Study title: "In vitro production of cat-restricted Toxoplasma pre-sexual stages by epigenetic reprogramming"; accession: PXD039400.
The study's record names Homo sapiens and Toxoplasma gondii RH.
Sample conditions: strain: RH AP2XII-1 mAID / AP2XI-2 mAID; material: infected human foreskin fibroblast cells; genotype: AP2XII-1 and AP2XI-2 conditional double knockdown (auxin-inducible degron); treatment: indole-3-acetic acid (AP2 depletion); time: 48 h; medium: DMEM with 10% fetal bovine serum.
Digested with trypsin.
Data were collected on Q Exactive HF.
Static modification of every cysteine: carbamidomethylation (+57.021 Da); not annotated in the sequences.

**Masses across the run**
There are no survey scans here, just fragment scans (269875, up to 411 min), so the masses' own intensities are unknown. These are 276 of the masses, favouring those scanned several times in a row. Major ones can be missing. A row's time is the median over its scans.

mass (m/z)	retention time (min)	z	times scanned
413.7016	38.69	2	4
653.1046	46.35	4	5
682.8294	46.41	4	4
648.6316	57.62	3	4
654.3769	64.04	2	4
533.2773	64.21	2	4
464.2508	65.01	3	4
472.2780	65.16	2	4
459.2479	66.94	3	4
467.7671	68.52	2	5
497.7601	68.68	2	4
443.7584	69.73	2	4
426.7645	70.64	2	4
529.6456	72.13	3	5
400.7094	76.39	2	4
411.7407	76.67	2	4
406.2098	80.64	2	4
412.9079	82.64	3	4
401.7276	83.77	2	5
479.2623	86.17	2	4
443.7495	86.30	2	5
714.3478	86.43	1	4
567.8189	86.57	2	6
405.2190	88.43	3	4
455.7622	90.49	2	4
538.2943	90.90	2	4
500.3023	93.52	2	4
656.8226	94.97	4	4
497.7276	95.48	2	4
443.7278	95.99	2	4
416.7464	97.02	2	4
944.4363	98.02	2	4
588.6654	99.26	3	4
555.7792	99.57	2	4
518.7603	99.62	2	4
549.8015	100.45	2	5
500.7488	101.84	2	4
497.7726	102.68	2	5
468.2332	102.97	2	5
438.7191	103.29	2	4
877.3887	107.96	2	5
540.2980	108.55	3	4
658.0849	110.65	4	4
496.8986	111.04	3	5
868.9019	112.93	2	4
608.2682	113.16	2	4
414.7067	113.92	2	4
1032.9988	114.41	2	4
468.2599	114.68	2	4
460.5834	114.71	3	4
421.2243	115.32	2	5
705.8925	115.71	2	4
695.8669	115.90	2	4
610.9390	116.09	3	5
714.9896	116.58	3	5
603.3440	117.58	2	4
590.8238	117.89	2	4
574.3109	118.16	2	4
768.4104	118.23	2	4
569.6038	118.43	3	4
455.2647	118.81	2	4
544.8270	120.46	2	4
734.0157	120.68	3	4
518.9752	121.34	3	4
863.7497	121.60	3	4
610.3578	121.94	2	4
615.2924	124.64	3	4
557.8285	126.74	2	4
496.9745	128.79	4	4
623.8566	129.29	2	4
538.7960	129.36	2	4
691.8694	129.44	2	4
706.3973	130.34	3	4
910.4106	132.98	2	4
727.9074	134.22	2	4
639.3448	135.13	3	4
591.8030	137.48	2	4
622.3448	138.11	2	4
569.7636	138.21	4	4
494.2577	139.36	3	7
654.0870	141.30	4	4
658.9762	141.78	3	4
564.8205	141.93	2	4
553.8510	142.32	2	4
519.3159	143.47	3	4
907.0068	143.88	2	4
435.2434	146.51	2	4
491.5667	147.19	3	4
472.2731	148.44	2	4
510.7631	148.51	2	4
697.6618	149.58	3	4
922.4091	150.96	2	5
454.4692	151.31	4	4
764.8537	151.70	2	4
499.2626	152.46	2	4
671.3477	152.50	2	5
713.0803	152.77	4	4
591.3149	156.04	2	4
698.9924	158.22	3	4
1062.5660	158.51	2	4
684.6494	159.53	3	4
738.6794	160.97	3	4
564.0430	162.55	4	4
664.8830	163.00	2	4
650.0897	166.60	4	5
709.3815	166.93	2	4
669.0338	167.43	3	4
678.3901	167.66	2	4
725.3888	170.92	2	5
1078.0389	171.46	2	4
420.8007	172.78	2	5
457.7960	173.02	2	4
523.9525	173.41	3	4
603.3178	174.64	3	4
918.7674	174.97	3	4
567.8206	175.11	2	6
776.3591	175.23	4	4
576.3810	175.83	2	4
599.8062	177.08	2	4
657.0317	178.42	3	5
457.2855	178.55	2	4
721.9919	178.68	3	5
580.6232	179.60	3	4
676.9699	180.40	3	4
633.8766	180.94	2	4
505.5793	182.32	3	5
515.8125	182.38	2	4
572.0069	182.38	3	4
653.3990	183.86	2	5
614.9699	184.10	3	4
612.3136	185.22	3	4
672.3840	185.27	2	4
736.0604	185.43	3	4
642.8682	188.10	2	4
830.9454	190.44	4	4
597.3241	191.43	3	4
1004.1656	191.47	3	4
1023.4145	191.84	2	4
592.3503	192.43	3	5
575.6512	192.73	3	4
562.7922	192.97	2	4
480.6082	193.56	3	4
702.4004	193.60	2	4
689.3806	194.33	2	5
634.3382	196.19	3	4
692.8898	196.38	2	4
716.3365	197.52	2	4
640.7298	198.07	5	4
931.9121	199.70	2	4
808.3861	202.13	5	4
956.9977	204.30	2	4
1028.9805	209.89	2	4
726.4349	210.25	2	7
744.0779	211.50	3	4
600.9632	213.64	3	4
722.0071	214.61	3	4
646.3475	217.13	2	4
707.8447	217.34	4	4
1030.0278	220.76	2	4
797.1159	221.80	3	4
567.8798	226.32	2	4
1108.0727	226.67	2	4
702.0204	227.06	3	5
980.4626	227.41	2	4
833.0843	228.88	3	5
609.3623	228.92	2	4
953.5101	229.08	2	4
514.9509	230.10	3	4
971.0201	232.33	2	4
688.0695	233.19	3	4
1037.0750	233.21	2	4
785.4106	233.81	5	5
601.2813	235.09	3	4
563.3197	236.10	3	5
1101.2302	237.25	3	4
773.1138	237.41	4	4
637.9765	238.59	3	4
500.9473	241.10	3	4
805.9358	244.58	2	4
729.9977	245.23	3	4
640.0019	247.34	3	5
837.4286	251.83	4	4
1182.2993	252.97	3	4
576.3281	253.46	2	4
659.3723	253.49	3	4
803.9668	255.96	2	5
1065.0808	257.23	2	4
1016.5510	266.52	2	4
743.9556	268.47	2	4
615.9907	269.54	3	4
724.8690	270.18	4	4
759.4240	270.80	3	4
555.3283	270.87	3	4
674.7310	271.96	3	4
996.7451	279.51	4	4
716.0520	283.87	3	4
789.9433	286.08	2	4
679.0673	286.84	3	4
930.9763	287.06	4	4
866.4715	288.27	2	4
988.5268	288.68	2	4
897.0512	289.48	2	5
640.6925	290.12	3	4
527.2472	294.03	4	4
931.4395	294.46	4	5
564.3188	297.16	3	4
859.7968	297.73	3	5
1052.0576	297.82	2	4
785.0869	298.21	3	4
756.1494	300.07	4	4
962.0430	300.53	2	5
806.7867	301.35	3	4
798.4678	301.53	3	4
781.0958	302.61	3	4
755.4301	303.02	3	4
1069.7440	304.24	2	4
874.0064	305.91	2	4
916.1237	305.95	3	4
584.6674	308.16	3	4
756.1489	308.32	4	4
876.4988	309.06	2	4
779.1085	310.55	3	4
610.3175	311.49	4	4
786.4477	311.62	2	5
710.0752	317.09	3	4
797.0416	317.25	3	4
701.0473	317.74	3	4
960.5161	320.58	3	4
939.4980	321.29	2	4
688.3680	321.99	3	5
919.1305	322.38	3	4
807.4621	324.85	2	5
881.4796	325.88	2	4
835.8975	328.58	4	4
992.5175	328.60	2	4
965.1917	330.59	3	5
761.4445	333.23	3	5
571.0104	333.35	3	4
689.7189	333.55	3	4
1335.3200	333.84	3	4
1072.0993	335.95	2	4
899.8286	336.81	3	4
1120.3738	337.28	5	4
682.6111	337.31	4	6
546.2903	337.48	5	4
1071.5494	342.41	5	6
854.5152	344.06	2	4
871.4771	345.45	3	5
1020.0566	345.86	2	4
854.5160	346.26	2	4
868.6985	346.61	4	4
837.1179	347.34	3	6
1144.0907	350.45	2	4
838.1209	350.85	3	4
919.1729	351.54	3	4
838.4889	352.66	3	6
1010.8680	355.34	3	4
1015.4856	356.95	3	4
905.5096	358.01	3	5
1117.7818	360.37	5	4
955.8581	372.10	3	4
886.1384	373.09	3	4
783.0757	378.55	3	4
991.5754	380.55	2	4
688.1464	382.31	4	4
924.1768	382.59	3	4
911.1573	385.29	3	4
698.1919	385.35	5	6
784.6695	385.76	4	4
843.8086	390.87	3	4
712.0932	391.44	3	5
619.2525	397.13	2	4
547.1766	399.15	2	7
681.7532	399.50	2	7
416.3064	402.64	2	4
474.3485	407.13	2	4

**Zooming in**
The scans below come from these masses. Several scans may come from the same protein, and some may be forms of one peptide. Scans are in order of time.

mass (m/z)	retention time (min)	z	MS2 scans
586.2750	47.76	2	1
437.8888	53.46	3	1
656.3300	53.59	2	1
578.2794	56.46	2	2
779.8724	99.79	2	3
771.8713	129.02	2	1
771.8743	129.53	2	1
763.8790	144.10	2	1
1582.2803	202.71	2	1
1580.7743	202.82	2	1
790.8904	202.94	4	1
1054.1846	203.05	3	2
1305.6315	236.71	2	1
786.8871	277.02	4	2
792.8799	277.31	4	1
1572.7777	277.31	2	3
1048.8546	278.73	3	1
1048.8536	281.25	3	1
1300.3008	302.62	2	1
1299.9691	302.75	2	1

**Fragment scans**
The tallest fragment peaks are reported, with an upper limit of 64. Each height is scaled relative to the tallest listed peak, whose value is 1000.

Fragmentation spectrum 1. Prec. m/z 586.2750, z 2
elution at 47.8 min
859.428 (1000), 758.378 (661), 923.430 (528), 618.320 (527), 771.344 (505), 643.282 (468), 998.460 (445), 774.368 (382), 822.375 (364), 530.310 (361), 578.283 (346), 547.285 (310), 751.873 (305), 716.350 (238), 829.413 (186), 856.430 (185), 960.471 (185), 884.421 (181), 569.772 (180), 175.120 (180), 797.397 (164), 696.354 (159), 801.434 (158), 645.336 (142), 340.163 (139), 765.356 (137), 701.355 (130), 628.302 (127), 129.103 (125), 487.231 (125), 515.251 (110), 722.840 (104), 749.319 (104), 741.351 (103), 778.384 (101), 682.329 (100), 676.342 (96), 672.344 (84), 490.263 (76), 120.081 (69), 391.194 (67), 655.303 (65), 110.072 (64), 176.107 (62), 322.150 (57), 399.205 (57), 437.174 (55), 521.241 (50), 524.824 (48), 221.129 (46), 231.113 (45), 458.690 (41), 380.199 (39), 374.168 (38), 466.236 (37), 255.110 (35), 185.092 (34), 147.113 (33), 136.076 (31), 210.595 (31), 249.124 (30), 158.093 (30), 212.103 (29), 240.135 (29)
Annotation: y1 +R = 175.12 | y3 +TD = 391.19 | y4 +V = 490.26 | y5 +G = 547.29 | y6 +A = 618.32 | y7 +M[Oxidation] = 765.36 | y8 +G = 822.38 | y9 +T = 923.43 | b2 +FT = 249.12 | y1-17 = 158.09 | y3-17 = 374.17 | y7-64 = 701.36 | y8-64 = 758.38 | y9-64 = 859.43 | y10-64 = 960.47 | b2-18 = 231.11 | a2 = 221.13 | F immonium = 120.08
Sequence: FTTGM[Oxidation]AGVTDR
Probability: 0.99
Source protein: cAMP-dependent protein kinase (TGRH88_021190, Q1JSD9, Toxoplasma gondii)

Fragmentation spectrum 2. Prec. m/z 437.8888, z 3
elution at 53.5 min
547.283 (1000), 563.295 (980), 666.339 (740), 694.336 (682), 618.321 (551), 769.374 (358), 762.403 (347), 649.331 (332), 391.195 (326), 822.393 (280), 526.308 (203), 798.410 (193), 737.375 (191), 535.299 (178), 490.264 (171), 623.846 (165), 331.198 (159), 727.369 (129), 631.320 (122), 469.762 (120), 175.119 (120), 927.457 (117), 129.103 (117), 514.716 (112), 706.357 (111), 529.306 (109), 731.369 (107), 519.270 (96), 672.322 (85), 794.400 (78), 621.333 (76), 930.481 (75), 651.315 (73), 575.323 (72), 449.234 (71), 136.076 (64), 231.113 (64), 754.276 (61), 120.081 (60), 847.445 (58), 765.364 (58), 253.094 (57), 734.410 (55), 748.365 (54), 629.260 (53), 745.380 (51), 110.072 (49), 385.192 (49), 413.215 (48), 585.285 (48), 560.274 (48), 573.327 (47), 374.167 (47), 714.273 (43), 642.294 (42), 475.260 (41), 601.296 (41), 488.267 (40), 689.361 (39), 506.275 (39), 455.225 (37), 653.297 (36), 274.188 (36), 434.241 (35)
Relative to scan 1, this peptide measures about 140.11 Da heavier. Recurring here: that scan's y1, y3, y4, y5 and y6.
Annotation: y1 +R = 175.12 | y3 +TD = 391.20 | y4 +V = 490.26 | y5 +G = 547.28 | y6 +A = 618.32 | b4 = 506.28 | b5 +G = 563.30 | b6 +M = 694.34 | b8 +AG = 822.39 | y3-17 = 374.17 | y6-17 = 601.30 | b4-18 = 488.27 | a5 = 535.30 | a6 = 666.34 | a8 = 794.40 | F immonium = 120.08
Sequence: RFTTGMAGVTDR
Probability: 0.99
Source protein: cAMP-dependent protein kinase (TGRH88_021190, Q1JSD9, Toxoplasma gondii)

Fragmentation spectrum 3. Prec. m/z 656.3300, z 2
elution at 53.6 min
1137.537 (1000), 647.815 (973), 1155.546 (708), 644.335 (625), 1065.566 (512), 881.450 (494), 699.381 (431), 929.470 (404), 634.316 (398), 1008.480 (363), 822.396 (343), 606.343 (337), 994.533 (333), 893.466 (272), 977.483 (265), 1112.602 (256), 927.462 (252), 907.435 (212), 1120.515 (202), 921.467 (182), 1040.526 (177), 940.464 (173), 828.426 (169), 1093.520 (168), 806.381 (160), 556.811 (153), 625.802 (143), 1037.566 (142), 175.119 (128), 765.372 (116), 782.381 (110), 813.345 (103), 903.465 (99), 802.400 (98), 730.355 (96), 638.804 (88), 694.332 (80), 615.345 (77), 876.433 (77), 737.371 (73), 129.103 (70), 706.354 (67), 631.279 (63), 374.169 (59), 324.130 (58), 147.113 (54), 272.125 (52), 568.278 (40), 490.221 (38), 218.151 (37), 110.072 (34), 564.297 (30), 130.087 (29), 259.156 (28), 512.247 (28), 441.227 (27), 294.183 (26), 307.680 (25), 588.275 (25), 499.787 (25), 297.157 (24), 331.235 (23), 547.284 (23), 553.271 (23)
The same neutral mass as scan 2, in a different charge state and at about the same time. The peaks in common include that scan's b6, b8, y1 and y5.
Annotation: y1 +R = 175.12 | y5 = 547.28 | y8 +GMA = 806.38 | y9 +T = 907.44 | y10 +T = 1008.48 | y11 +F = 1155.55 | b6 = 694.33 | b7 +A = 765.37 | b8 +G = 822.40 | b9 +V = 921.47 | b11 +TD = 1137.54 | y3-17 = 374.17 | b11-17 = 1120.52 | a9 = 893.47 | precursor-17^2+ = 647.82
Sequence: RFTTGMAGVTDR
Probability: 0.99
Source protein: cAMP-dependent protein kinase (TGRH88_021190, Q1JSD9, Toxoplasma gondii)

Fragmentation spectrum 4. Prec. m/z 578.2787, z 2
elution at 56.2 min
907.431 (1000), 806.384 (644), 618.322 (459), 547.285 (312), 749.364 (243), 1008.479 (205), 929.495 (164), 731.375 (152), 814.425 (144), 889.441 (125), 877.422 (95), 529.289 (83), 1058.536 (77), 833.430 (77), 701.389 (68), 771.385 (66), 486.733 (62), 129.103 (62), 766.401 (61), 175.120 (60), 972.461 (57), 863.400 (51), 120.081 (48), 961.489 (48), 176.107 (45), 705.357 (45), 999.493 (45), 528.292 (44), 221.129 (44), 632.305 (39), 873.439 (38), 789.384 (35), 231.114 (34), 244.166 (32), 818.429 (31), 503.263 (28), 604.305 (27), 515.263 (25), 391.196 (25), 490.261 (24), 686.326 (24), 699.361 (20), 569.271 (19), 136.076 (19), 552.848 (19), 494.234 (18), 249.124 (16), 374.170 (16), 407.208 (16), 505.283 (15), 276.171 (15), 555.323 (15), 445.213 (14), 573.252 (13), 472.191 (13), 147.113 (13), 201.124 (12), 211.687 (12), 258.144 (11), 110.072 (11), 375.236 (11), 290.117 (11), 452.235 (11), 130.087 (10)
Compared with scan 1, this peptide measures about 15.99 Da lighter. Recurring here: scan 1's b2, y1, y3, y4, y5 and y6. Shifted by that mass: that scan's y7 to 749.36, y8 to 806.38, y9 to 907.43.
Annotation: y1 +R = 175.12 | y3 +TD = 391.20 | y4 +V = 490.26 | y5 +G = 547.29 | y6 +A = 618.32 | y7 +M = 749.36 | y8 +G = 806.38 | y9 +T = 907.43 | y10 +T = 1008.48 | b2 +FT = 249.12 | y3-17 = 374.17 | y9-18^2+ = 445.21 | b2-18 = 231.11 | a2 = 221.13 | precursor-18^2+ = 569.27 | int. VT = 201.12 | int. GVT = 258.14 | int. TGM = 290.12 | F immonium = 120.08
Sequence: FTTGMAGVTDR
Probability: 0.99
Source protein: cAMP-dependent protein kinase (TGRH88_021190, Q1JSD9, Toxoplasma gondii)

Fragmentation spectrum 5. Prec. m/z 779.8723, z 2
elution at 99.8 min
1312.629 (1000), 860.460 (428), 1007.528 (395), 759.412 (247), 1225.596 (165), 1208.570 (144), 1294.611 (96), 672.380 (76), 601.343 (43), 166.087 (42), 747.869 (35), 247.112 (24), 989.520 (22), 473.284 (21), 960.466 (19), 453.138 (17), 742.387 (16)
Annotation: y4 = 473.28 | y5 +Q = 601.34 | y6 +A = 672.38 | y7 +S = 759.41 | y8 +T = 860.46 | y9 +F = 1007.53 | y10 +W[Dioxidation] = 1225.60 | y11 +S = 1312.63 | b2 +VM[Oxidation] = 247.11 | y7-17 = 742.39 | y9-18 = 989.52 | y10-17 = 1208.57 | y11-18 = 1294.61 | precursor-64^2+ = 747.87
Sequence: VM[Oxidation]SW[Dioxidation]FTSAQNAIR
Probability: 0.90
Source protein: cAMP-dependent protein kinase (TGRH88_021190, Q1JSD9, Toxoplasma gondii)

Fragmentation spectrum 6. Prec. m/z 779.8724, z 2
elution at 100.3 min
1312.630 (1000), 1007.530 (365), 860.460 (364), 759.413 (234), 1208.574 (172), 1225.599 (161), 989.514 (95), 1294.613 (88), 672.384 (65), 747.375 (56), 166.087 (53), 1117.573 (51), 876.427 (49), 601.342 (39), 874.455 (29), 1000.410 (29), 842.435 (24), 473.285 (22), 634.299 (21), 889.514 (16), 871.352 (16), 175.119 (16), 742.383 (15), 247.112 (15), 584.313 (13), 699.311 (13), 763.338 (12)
The same precursor as scan 5. Shared peaks include scan 5's y4, y5, y6, y7, y8, y9, y10 and y11.
Annotation: y1 +R = 175.12 | y4 +NAI = 473.29 | y5 +Q = 601.34 | y6 +A = 672.38 | y7 +S = 759.41 | y8 +T = 860.46 | y9 +F = 1007.53 | y10 +W[Dioxidation] = 1225.60 | y11 +S = 1312.63 | b2 +VM[Oxidation] = 247.11 | y5-17 = 584.31 | y7-17 = 742.38 | y9-18 = 989.51 | y10-17 = 1208.57 | y11-18 = 1294.61
Sequence: VM[Oxidation]SW[Dioxidation]FTSAQNAIR
Probability: 0.90
Source protein: cAMP-dependent protein kinase (TGRH88_021190, Q1JSD9, Toxoplasma gondii)

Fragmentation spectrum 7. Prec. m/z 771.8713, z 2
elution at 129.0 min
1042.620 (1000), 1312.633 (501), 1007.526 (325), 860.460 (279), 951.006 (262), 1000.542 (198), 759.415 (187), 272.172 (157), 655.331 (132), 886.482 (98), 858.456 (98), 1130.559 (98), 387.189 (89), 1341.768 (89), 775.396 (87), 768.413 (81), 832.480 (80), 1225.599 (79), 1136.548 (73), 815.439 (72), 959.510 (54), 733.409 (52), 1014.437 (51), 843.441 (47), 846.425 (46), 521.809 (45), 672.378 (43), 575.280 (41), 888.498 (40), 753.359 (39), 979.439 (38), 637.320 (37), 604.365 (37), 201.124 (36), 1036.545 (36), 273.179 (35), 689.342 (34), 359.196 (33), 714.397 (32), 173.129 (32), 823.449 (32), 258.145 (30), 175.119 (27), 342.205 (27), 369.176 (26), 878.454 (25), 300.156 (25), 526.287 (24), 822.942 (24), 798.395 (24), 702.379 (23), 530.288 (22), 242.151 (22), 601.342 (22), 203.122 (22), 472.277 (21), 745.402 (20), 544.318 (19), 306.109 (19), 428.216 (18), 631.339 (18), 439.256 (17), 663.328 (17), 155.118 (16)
Compared with scan 5, the neutral mass is about 16.00 Da lighter. Recurring here: scan 5's y5, y6, y7, y8, y9, y10 and y11.
Annotation: y1 +R = 175.12 | y5 = 601.34 | y6 +A = 672.38 | y7 +S = 759.42 | y8 +T = 860.46 | y9 +F = 1007.53 | y10 +W[Dioxidation] = 1225.60 | y11 +S = 1312.63 | y8-17 = 843.44 | a2 = 203.12
Sequence: VMSW[Dioxidation]FTSAQNAIR
Probability: 0.90
Source protein: cAMP-dependent protein kinase (TGRH88_021190, Q1JSD9, Toxoplasma gondii)

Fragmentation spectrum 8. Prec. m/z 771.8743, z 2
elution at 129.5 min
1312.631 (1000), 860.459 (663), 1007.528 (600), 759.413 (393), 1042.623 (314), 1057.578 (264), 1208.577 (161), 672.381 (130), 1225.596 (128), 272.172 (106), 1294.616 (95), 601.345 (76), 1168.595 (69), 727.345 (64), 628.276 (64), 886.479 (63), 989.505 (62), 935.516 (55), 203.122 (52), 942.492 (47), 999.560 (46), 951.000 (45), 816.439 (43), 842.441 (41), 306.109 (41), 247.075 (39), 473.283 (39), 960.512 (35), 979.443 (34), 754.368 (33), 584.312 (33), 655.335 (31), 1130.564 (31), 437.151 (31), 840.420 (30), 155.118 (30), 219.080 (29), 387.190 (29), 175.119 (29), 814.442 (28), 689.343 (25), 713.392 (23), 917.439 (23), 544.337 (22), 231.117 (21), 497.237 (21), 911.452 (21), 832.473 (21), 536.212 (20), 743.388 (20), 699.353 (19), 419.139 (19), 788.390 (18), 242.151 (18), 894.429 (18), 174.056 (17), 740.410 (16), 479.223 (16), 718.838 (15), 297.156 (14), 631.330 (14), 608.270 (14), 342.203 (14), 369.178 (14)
The same precursor as scan 7. The peaks in common include that scan's y1, y5, y6, y7, y8, y9, y10 and y11.
Annotation: y1 +R = 175.12 | y4 +NAI = 473.28 | y5 +Q = 601.35 | y6 +A = 672.38 | y7 +S = 759.41 | y8 +T = 860.46 | y9 +F = 1007.53 | y10 +W[Dioxidation] = 1225.60 | y11 +S = 1312.63 | b2 +VM = 231.12 | y5-17 = 584.31 | y8-18 = 842.44 | y10-17 = 1208.58 | y11-18 = 1294.62 | a2 = 203.12 | int. MS = 219.08 | int. SW[Dioxidation] = 306.11 | int. MSW[Dioxidation]-18 = 419.14 | int. MSW[Dioxidation] = 437.15
Sequence: VMSW[Dioxidation]FTSAQNAIR
Probability: 0.90
Source protein: cAMP-dependent protein kinase (TGRH88_021190, Q1JSD9, Toxoplasma gondii)

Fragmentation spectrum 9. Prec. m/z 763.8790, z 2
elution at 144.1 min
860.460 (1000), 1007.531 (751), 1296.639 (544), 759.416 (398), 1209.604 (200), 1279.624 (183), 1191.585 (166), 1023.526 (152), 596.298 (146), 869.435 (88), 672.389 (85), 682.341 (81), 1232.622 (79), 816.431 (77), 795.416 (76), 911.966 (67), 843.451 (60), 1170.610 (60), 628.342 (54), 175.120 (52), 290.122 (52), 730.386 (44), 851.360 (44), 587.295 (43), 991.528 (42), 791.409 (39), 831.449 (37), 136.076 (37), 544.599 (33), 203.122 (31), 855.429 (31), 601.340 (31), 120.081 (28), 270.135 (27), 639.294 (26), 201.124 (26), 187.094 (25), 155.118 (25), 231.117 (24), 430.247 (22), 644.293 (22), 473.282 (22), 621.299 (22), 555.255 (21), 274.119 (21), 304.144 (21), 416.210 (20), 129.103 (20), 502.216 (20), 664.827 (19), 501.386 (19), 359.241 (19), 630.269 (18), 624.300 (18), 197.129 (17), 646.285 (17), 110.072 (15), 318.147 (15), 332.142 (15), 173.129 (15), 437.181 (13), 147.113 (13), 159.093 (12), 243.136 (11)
Relative to scan 5, the neutral mass is about 31.99 Da lighter. Recurring here: scan 5's y4, y5, y7, y8 and y9.
Annotation: y1 +R = 175.12 | y3 +AI = 359.24 | y4 +N = 473.28 | y5 +Q = 601.34 | y7 +SA = 759.42 | y8 +T = 860.46 | y9 +F = 1007.53 | y10 +W[Oxidation] = 1209.60 | y11 +S = 1296.64 | b2 +VM = 231.12 | b3 +S = 318.15 | y10-18 = 1191.59 | y10-18^2+ = 596.30 | y11-17 = 1279.62 | b4-18 = 502.22 | a2 = 203.12 | int. SW[Oxidation]F = 437.18 | F immonium = 120.08 | W immonium = 159.09
Sequence: VMSW[Oxidation]FTSAQNAIR
Probability: 0.99
Source protein: cAMP-dependent protein kinase (TGRH88_021190, Q1JSD9, Toxoplasma gondii)

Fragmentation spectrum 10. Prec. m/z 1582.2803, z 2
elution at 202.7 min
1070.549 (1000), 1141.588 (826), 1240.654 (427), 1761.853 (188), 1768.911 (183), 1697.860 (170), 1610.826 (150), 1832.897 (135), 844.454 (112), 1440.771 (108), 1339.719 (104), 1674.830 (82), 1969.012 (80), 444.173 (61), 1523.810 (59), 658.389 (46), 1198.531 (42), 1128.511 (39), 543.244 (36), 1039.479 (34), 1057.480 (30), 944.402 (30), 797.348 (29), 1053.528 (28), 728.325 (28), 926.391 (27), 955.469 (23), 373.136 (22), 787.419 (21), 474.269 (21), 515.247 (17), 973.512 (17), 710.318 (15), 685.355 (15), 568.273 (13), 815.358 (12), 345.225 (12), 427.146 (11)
Annotation: y3 +VAR = 345.23 | y4 +E = 474.27 | y6 +AL = 658.39 | y7 +E = 787.42 | y8 +G = 844.45 | y9 +E = 973.51 | y10 +P = 1070.55 | y11 +A = 1141.59 | y12 +V = 1240.65 | y13 +V = 1339.72 | y14 +T = 1440.77 | y16 +SM[Oxidation] = 1674.83 | y17 +S = 1761.85 | y18 +A = 1832.90 | b3 +NEE = 373.14 | b4 +A = 444.17 | b5 +V = 543.24 | b7 +GQ = 728.33 | b8 +S = 815.36 | b9 +E = 944.40 | b10 +L = 1057.48 | b11 +A = 1128.51 | y9-18 = 955.47 | y10-17 = 1053.53 | y15-64 = 1523.81 | y18-64 = 1768.91 | b4-17 = 427.15 | b7-18 = 710.32 | b8-18 = 797.35 | b9-18 = 926.39 | b10-18 = 1039.48 | b12-17 = 1198.53 | a5 = 515.25
Sequence: NEEAVGQSELASLASSM[Oxidation]TVVAPEGEALEVAR isolated at M+3
Probability: 0.99
Source protein: cAMP-dependent protein kinase (TGRH88_021190, Q1JSD9, Toxoplasma gondii)

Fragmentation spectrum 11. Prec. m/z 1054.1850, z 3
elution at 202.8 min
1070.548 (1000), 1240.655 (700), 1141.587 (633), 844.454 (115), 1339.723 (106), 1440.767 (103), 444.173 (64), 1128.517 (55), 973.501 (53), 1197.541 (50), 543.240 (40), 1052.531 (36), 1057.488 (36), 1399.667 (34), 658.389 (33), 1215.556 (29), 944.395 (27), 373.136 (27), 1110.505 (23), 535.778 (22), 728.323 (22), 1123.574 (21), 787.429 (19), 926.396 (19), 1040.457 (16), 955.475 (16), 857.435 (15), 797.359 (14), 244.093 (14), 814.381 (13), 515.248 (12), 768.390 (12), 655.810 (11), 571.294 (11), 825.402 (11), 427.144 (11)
Annotation: y6 = 658.39 | y7 +E = 787.43 | y8 +G = 844.45 | y9 +E = 973.50 | y10 +P = 1070.55 | y10^2+ = 535.78 | y11 +A = 1141.59 | y11^2+ = 571.29 | y12 +V = 1240.66 | y13 +V = 1339.72 | y14 +T = 1440.77 | y21^2+ = 1052.53 | b2 +NE = 244.09 | b3 +E = 373.14 | b4 +A = 444.17 | b5 +V = 543.24 | b7 +GQ = 728.32 | b9 +SE = 944.40 | b10 +L = 1057.49 | b11 +A = 1128.52 | b12 +S = 1215.56 | b14 +LA = 1399.67 | y11-18 = 1123.57 | b4-17 = 427.14 | b10-17 = 1040.46 | b11-18 = 1110.51 | b12-18 = 1197.54 | a5 = 515.25
Sequence: NEEAVGQSELASLASSM[Oxidation]TVVAPEGEALEVAR
Probability: 0.99
Source protein: cAMP-dependent protein kinase (TGRH88_021190, Q1JSD9, Toxoplasma gondii)

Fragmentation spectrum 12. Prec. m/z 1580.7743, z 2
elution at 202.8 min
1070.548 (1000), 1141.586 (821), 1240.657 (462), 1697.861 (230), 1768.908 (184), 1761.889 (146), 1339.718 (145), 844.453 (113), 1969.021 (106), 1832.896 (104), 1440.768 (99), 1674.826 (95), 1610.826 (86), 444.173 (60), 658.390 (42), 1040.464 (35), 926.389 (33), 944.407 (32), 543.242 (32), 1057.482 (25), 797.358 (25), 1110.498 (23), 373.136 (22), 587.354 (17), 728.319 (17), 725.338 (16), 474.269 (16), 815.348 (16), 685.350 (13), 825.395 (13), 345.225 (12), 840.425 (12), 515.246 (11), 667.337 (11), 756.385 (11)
Same neutral mass as scan 11, at another charge and at about the same time. Recurring here: scan 11's b10, y6, y8, y10, y11, y12, y13 and y14.
Annotation: y3 +VAR = 345.23 | y4 +E = 474.27 | y5 +L = 587.35 | y6 +A = 658.39 | y8 +GE = 844.45 | y10 +PE = 1070.55 | y11 +A = 1141.59 | y12 +V = 1240.66 | y13 +V = 1339.72 | y14 +T = 1440.77 | y16 +SM[Oxidation] = 1674.83 | y17 +S = 1761.89 | y18 +A = 1832.90 | b3 +NEE = 373.14 | b4 +A = 444.17 | b5 +V = 543.24 | b7 +GQ = 728.32 | b8 +S = 815.35 | b9 +E = 944.41 | b10 +L = 1057.48 | y17-64 = 1697.86 | y18-64 = 1768.91 | y20-64 = 1969.02 | b9-18 = 926.39 | b10-17 = 1040.46 | b11-18 = 1110.50 | a5 = 515.25
Sequence: NEEAVGQSELASLASSM[Oxidation]TVVAPEGEALEVAR
Probability: 0.99
Source protein: cAMP-dependent protein kinase (TGRH88_021190, Q1JSD9, Toxoplasma gondii)

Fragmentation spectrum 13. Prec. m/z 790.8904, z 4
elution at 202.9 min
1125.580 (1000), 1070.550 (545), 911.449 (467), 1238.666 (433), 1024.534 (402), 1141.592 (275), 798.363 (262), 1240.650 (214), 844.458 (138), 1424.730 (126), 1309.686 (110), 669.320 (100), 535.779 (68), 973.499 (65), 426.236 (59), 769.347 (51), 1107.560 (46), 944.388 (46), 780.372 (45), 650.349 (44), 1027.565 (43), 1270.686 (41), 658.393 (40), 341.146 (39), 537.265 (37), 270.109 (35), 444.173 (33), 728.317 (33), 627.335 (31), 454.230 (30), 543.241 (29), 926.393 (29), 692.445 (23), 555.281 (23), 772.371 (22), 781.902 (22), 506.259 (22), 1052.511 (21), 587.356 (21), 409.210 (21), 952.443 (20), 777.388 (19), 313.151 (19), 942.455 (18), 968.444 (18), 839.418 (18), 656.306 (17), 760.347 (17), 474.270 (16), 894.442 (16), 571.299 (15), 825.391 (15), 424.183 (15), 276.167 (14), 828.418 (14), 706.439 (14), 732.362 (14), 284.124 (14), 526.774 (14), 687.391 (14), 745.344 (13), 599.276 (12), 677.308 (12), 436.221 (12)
The same neutral mass as scan 11, at another charge and at about the same time. Recurring here: scan 11's y6, y8, y9, y10, y10^2+, y11, y11^2+ and y12.
Annotation: y4 = 474.27 | y5 +L = 587.36 | y6 +A = 658.39 | y8 +GE = 844.46 | y9 +E = 973.50 | y10 +P = 1070.55 | y10^2+ = 535.78 | y11 +A = 1141.59 | y11^2+ = 571.30 | y12 +V = 1240.65 | b4 = 444.17 | b5 +V = 543.24 | b7 +GQ = 728.32 | b9 +SE = 944.39 | y10-18^2+ = 526.77 | b9-18 = 926.39 | int. PEG = 284.12
Sequence: NEEAVGQSELASLASSM[Oxidation]TVVAPEGEALEVAR
Probability: 0.90
Source protein: cAMP-dependent protein kinase (TGRH88_021190, Q1JSD9, Toxoplasma gondii)
Another precursor seems to contribute: GPDALTLLEYTETR/2 at m/z 789.91, with b3 = 270.11 | y2 = 276.17 | b4 = 341.15 | b5 = 454.23 | y4 = 506.26 | b6 = 555.28 | y5 = 669.32 | y6 = 798.36 | y7 = 911.45 | y8 = 1024.53 | y9 = 1125.58 | y10 = 1238.67 | y12 = 1424.73

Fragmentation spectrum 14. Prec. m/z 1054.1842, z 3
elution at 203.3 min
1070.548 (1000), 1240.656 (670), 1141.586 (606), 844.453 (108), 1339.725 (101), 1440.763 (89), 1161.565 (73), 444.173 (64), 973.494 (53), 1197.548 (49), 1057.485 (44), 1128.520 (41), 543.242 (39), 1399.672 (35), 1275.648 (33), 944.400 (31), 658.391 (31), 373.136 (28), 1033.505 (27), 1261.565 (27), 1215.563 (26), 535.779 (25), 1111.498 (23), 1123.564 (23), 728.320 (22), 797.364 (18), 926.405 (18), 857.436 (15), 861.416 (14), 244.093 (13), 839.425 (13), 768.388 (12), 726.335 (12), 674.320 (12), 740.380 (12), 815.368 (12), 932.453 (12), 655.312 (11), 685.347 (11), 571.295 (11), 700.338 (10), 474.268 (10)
Same neutral mass as scan 13, at another charge and at about the same time. Recurring here: scan 13's y6, y8, y9, y10, y10^2+, y11, y11^2+ and y12.
Annotation: y4 = 474.27 | y6 +AL = 658.39 | y8 +GE = 844.45 | y9 +E = 973.49 | y10 +P = 1070.55 | y10^2+ = 535.78 | y11 +A = 1141.59 | y11^2+ = 571.30 | y12 +V = 1240.66 | y13 +V = 1339.73 | y14 +T = 1440.76 | b2 +NE = 244.09 | b3 +E = 373.14 | b4 +A = 444.17 | b5 +V = 543.24 | b7 +GQ = 728.32 | b9 +SE = 944.40 | b10 +L = 1057.49 | b11 +A = 1128.52 | b14 +SLA = 1399.67 | b11-17 = 1111.50 | b12-18 = 1197.55
Sequence: NEEAVGQSELASLASSM[Oxidation]TVVAPEGEALEVAR
Probability: 0.99
Source protein: cAMP-dependent protein kinase (TGRH88_021190, Q1JSD9, Toxoplasma gondii)

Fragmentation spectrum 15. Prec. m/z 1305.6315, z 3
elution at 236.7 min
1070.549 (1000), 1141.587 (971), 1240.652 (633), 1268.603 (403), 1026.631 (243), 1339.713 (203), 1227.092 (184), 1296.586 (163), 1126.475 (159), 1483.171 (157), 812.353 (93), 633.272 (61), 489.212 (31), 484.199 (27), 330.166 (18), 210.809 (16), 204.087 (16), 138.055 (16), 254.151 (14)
Annotation: y10 = 1070.55 | y11 +A = 1141.59 | y12 +V = 1240.65 | y13 +V = 1339.71 | b9 = 1126.48 | b11 +AV = 1296.59 | int. SEL = 330.17
Sequence: SSFEFRNEEAVGQSELASLASSM[Oxidation]TVVAPEGEALEVAR isolated at M+1
Probability: 0.55
Not ruled out: SSFEFRNEEAVGQ[Deamidated]SELASLASSM[Oxidation]TVVAPEGEALEVAR 0.05
Either deamidation, or the instrument picked a heavier isotope.
Source protein: cAMP-dependent protein kinase (TGRH88_021190, Q1JSD9, Toxoplasma gondii), if the peptide is right

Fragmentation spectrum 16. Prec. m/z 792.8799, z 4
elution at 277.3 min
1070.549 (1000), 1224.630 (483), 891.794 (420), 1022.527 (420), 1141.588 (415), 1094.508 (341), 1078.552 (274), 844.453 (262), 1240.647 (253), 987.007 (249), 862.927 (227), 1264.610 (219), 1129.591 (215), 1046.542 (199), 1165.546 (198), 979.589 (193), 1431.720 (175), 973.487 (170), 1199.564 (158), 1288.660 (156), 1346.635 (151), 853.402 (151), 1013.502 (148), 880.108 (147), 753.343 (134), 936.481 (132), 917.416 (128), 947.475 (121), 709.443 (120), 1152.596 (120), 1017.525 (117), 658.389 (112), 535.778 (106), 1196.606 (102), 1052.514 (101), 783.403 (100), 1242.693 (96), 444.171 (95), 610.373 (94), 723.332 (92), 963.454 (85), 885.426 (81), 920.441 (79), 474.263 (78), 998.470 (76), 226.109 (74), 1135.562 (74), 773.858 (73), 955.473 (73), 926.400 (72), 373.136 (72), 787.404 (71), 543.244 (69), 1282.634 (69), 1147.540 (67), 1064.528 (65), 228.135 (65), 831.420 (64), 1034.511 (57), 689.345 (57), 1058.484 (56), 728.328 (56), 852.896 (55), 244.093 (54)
Annotation: none
Sequence: no reliable match

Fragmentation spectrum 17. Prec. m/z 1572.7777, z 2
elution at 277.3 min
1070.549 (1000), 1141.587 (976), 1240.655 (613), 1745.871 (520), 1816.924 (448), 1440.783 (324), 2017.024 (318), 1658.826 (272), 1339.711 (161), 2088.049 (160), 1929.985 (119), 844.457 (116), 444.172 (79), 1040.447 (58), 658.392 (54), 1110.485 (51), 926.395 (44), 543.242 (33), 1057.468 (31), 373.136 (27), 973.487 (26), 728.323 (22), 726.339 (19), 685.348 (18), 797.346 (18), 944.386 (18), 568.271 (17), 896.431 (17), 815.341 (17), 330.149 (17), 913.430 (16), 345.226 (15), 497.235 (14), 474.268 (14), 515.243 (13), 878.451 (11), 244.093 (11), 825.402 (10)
Compared with scan 14, the neutral mass is about 15.99 Da lighter. Recurring here: scan 14's y6, y8, y9, y10, y11, y12, y13 and y14.
Annotation: y3 +VAR = 345.23 | y4 +E = 474.27 | y6 +AL = 658.39 | y8 +GE = 844.46 | y9 +E = 973.49 | y10 +P = 1070.55 | y11 +A = 1141.59 | y12 +V = 1240.66 | y13 +V = 1339.71 | y14 +T = 1440.78 | y16 +SM = 1658.83 | y17 +S = 1745.87 | y18 +A = 1816.92 | y19 +L = 1929.99 | y20 +S = 2017.02 | y21 +A = 2088.05 | b2 +NE = 244.09 | b3 +E = 373.14 | b4 +A = 444.17 | b5 +V = 543.24 | b7 +GQ = 728.32 | b8 +S = 815.34 | b9 +E = 944.39 | b10 +L = 1057.47 | b8-18 = 797.35 | b9-18 = 926.40 | b10-17 = 1040.45 | b11-18 = 1110.49 | a5 = 515.24
Sequence: NEEAVGQSELASLASSMTVVAPEGEALEVAR
Probability: 0.99
Source protein: cAMP-dependent protein kinase (TGRH88_021190, Q1JSD9, Toxoplasma gondii)

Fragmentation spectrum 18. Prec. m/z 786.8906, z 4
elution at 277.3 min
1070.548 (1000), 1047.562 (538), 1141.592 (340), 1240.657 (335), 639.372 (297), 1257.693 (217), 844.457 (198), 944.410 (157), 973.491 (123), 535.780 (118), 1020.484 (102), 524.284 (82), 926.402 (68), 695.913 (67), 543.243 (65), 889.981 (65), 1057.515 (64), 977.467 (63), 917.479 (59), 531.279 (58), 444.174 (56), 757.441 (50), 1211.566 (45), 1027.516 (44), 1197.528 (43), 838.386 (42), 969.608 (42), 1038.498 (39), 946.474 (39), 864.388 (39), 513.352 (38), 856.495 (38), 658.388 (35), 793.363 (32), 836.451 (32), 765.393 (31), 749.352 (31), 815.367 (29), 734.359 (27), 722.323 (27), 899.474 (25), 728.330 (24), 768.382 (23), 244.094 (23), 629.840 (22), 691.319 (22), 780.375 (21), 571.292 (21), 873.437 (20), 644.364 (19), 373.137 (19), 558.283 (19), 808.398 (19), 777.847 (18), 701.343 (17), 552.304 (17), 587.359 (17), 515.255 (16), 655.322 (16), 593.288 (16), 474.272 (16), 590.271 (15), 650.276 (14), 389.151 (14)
The same neutral mass as scan 17, at another charge and at about the same time. Shared peaks include scan 17's b7, y4, y6, y8, y9, y10, y11 and y12.
Annotation: y4 = 474.27 | y5 +L = 587.36 | y6 +A = 658.39 | y8 +GE = 844.46 | y9 +E = 973.49 | y10 +P = 1070.55 | y10^2+ = 535.78 | y11 +A = 1141.59 | y11^2+ = 571.29 | y12 +V = 1240.66 | y17^2+ = 873.44 | b2 +NE = 244.09 | b3 +E = 373.14 | b4 +A = 444.17 | b5 +V = 543.24 | b7 +GQ = 728.33 | b8 +S = 815.37 | b9 +E = 944.41 | b9-18 = 926.40 | b12-18 = 1197.53
Sequence: NEEAVGQSELASLASSMTVVAPEGEALEVAR
Probability: 0.99
Source protein: cAMP-dependent protein kinase (TGRH88_021190, Q1JSD9, Toxoplasma gondii)

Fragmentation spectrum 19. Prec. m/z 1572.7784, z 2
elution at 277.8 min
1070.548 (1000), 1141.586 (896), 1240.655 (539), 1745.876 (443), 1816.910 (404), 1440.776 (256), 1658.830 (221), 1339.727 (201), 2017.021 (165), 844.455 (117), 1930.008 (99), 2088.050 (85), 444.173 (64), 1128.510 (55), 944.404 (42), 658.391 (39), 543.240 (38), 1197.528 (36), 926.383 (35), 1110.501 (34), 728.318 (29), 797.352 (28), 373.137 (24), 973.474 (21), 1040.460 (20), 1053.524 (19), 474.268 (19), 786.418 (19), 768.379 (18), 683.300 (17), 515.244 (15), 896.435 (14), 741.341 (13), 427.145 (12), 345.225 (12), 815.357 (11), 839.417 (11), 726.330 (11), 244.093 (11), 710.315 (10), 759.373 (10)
The same precursor as scan 17. The peaks in common include that scan's y13, y14, y16, y17, y18, y19, y20 and y21.
Annotation: y3 +VAR = 345.23 | y4 +E = 474.27 | y6 +AL = 658.39 | y8 +GE = 844.46 | y10 +PE = 1070.55 | y11 +A = 1141.59 | y12 +V = 1240.66 | y13 +V = 1339.73 | y14 +T = 1440.78 | y15^2+ +M = 786.42 | y16 +S = 1658.83 | y17 +S = 1745.88 | y18 +A = 1816.91 | y19 +L = 1930.01 | y20 +S = 2017.02 | y21 +A = 2088.05 | b2 +NE = 244.09 | b3 +E = 373.14 | b4 +A = 444.17 | b5 +V = 543.24 | b7 +GQ = 728.32 | b8 +S = 815.36 | b9 +E = 944.40 | b11 +LA = 1128.51 | y10-17 = 1053.52 | b4-17 = 427.15 | b7-18 = 710.32 | b8-18 = 797.35 | b9-18 = 926.38 | b10-17 = 1040.46 | b11-18 = 1110.50 | b12-18 = 1197.53 | a5 = 515.24
Sequence: NEEAVGQSELASLASSMTVVAPEGEALEVAR
Probability: 0.99
Source protein: cAMP-dependent protein kinase (TGRH88_021190, Q1JSD9, Toxoplasma gondii)

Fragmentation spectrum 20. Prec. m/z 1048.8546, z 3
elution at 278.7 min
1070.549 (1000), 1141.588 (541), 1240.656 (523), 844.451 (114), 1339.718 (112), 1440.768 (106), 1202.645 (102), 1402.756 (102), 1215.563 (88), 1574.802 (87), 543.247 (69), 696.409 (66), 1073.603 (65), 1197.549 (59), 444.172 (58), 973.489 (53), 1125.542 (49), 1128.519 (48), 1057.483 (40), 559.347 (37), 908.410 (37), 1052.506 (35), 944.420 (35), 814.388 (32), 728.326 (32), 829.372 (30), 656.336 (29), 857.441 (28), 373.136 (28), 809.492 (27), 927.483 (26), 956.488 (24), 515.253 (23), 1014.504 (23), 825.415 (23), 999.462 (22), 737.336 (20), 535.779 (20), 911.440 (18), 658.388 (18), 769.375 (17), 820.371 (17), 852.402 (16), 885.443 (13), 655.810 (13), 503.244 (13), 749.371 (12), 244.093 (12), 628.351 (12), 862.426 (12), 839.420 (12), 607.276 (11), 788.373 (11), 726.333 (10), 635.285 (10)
Same neutral mass as scan 19, in a different charge state. The peaks in common include that scan's b11, y6, y8, y10, y11, y12, y13 and y14.
Annotation: y6 = 658.39 | y8 +GE = 844.45 | y9 +E = 973.49 | y10 +P = 1070.55 | y10^2+ = 535.78 | y11 +A = 1141.59 | y12 +V = 1240.66 | y13 +V = 1339.72 | y14 +T = 1440.77 | b2 +NE = 244.09 | b3 +E = 373.14 | b4 +A = 444.17 | b5 +V = 543.25 | b7 +GQ = 728.33 | b10 +SEL = 1057.48 | b11 +A = 1128.52 | b12 +S = 1215.56 | y19-18^2+ = 956.49 | b12-18 = 1197.55
Sequence: NEEAVGQSELASLASSMTVVAPEGEALEVAR
Probability: 0.99
Source protein: cAMP-dependent protein kinase (TGRH88_021190, Q1JSD9, Toxoplasma gondii)

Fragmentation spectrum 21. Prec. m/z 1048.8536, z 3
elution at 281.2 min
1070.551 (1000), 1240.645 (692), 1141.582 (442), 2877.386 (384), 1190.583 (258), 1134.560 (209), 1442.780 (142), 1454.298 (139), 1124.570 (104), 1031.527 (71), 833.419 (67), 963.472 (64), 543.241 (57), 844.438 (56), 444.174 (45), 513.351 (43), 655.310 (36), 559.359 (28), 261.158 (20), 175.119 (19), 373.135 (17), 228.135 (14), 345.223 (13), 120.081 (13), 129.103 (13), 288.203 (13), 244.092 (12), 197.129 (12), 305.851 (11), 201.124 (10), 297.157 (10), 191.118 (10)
Same neutral mass as scan 17, at another charge, but 4 min later. The peaks in common include that scan's b3, b4, b5, y3, y8, y10, y11 and y12.
Annotation: y1 +R = 175.12 | y3 +VA = 345.22 | y8 = 844.44 | y10 +PE = 1070.55 | y11 +A = 1141.58 | y12 +V = 1240.65 | b2 +NE = 244.09 | b3 +E = 373.14 | b4 +A = 444.17 | b5 +V = 543.24 | y11-17 = 1124.57 | int. SL = 201.12 | int. AVG = 228.14
Sequence: NEEAVGQSELASLASSMTVVAPEGEALEVAR
Probability: 0.90
Source protein: cAMP-dependent protein kinase (TGRH88_021190, Q1JSD9, Toxoplasma gondii)

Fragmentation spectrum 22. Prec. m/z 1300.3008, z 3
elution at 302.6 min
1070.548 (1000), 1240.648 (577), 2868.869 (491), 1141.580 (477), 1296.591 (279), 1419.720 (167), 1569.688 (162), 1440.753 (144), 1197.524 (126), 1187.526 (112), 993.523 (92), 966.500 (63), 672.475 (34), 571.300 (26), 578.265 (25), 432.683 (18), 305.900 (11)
Annotation: y10 = 1070.55 | y11 +A = 1141.58 | y11^2+ = 571.30 | y12 +V = 1240.65 | y14 +TV = 1440.75 | b10 = 1197.52 | b11 +V = 1296.59
Sequence: SSFEFRNEEAVGQSELASLASSMTVVAPEGEALEVAR isolated at M+1
Probability: 0.50
Not ruled out: SSFEFRNEEAVGQ[Deamidated]SELASLASSMTVVAPEGEALEVAR 0.10
Either deamidation, or the instrument picked a heavier isotope.
Source protein: cAMP-dependent protein kinase (TGRH88_021190, Q1JSD9, Toxoplasma gondii), if the peptide is right

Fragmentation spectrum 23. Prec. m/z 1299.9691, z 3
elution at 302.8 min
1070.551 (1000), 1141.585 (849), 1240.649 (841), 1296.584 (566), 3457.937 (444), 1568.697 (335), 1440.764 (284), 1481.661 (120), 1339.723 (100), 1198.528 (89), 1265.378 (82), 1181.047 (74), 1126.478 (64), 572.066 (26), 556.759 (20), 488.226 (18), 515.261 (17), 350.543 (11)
Compared with scan 19, the neutral mass is about 753.34 Da heavier. Shared peaks include that scan's y10, y11, y12, y13 and y14. Moved by the same mass: scan 19's b3 to 1126.48 (b9 here), b5 to 1296.58 (b11 here), b7 to 1481.66 (b13 here), b8 to 1568.70 (b14 here).
Annotation: y10 = 1070.55 | y11 +A = 1141.59 | y12 +V = 1240.65 | y13 +V = 1339.72 | y14 +T = 1440.76 | b9 = 1126.48 | b11 +AV = 1296.58 | b13 +GQ = 1481.66 | b14 +S = 1568.70
Sequence: SSFEFRNEEAVGQSELASLASSMTVVAPEGEALEVAR
Probability: 0.90
Source protein: cAMP-dependent protein kinase (TGRH88_021190, Q1JSD9, Toxoplasma gondii)

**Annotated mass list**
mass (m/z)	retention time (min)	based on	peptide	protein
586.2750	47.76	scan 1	FTTGM[Oxidation]AGVTDR	cAMP-dependent protein kinase (Q1JSD9)
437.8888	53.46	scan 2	RFTTGMAGVTDR	cAMP-dependent protein kinase (Q1JSD9)
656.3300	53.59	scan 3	RFTTGMAGVTDR	cAMP-dependent protein kinase (Q1JSD9)
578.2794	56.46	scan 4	FTTGMAGVTDR	cAMP-dependent protein kinase (Q1JSD9)
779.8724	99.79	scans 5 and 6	VM[Oxidation]SW[Dioxidation]FTSAQNAIR	cAMP-dependent protein kinase (Q1JSD9)
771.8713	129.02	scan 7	VMSW[Dioxidation]FTSAQNAIR	cAMP-dependent protein kinase (Q1JSD9)
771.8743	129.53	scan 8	VMSW[Dioxidation]FTSAQNAIR	cAMP-dependent protein kinase (Q1JSD9)
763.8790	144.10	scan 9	VMSW[Oxidation]FTSAQNAIR	cAMP-dependent protein kinase (Q1JSD9)
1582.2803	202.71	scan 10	NEEAVGQSELASLASSM[Oxidation]TVVAPEGEALEVAR isolated at M+3	cAMP-dependent protein kinase (Q1JSD9)
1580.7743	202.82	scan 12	NEEAVGQSELASLASSM[Oxidation]TVVAPEGEALEVAR	cAMP-dependent protein kinase (Q1JSD9)
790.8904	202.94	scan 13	NEEAVGQSELASLASSM[Oxidation]TVVAPEGEALEVAR	cAMP-dependent protein kinase (Q1JSD9)
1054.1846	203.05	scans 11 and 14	NEEAVGQSELASLASSM[Oxidation]TVVAPEGEALEVAR	cAMP-dependent protein kinase (Q1JSD9)
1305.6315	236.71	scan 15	SSFEFRNEEAVGQSELASLASSM[Oxidation]TVVAPEGEALEVAR isolated at M+1 (uncertain)	cAMP-dependent protein kinase (Q1JSD9), if the peptide is right
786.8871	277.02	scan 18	NEEAVGQSELASLASSMTVVAPEGEALEVAR	cAMP-dependent protein kinase (Q1JSD9)
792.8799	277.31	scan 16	unknown	-
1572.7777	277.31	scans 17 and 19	NEEAVGQSELASLASSMTVVAPEGEALEVAR	cAMP-dependent protein kinase (Q1JSD9)
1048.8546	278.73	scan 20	NEEAVGQSELASLASSMTVVAPEGEALEVAR	cAMP-dependent protein kinase (Q1JSD9)
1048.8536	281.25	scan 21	NEEAVGQSELASLASSMTVVAPEGEALEVAR	cAMP-dependent protein kinase (Q1JSD9)
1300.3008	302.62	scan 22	SSFEFRNEEAVGQSELASLASSMTVVAPEGEALEVAR isolated at M+1 (uncertain)	cAMP-dependent protein kinase (Q1JSD9), if the peptide is right
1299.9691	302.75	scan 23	SSFEFRNEEAVGQSELASLASSMTVVAPEGEALEVAR	cAMP-dependent protein kinase (Q1JSD9)

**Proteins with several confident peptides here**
- Scans 1, 2, 3, 4, 5, 6, 7, 8, 9, 10, 11, 12, 13, 14, 17, 18, 19, 20, 21 and 23: 5 peptides of cAMP-dependent protein kinase (TGRH88_021190, Q1JSD9, Toxoplasma gondii). These scans cover residues 91-103, 181-192 and 201-237 of its 571 residues. Scans 15 and 22 may belong here too.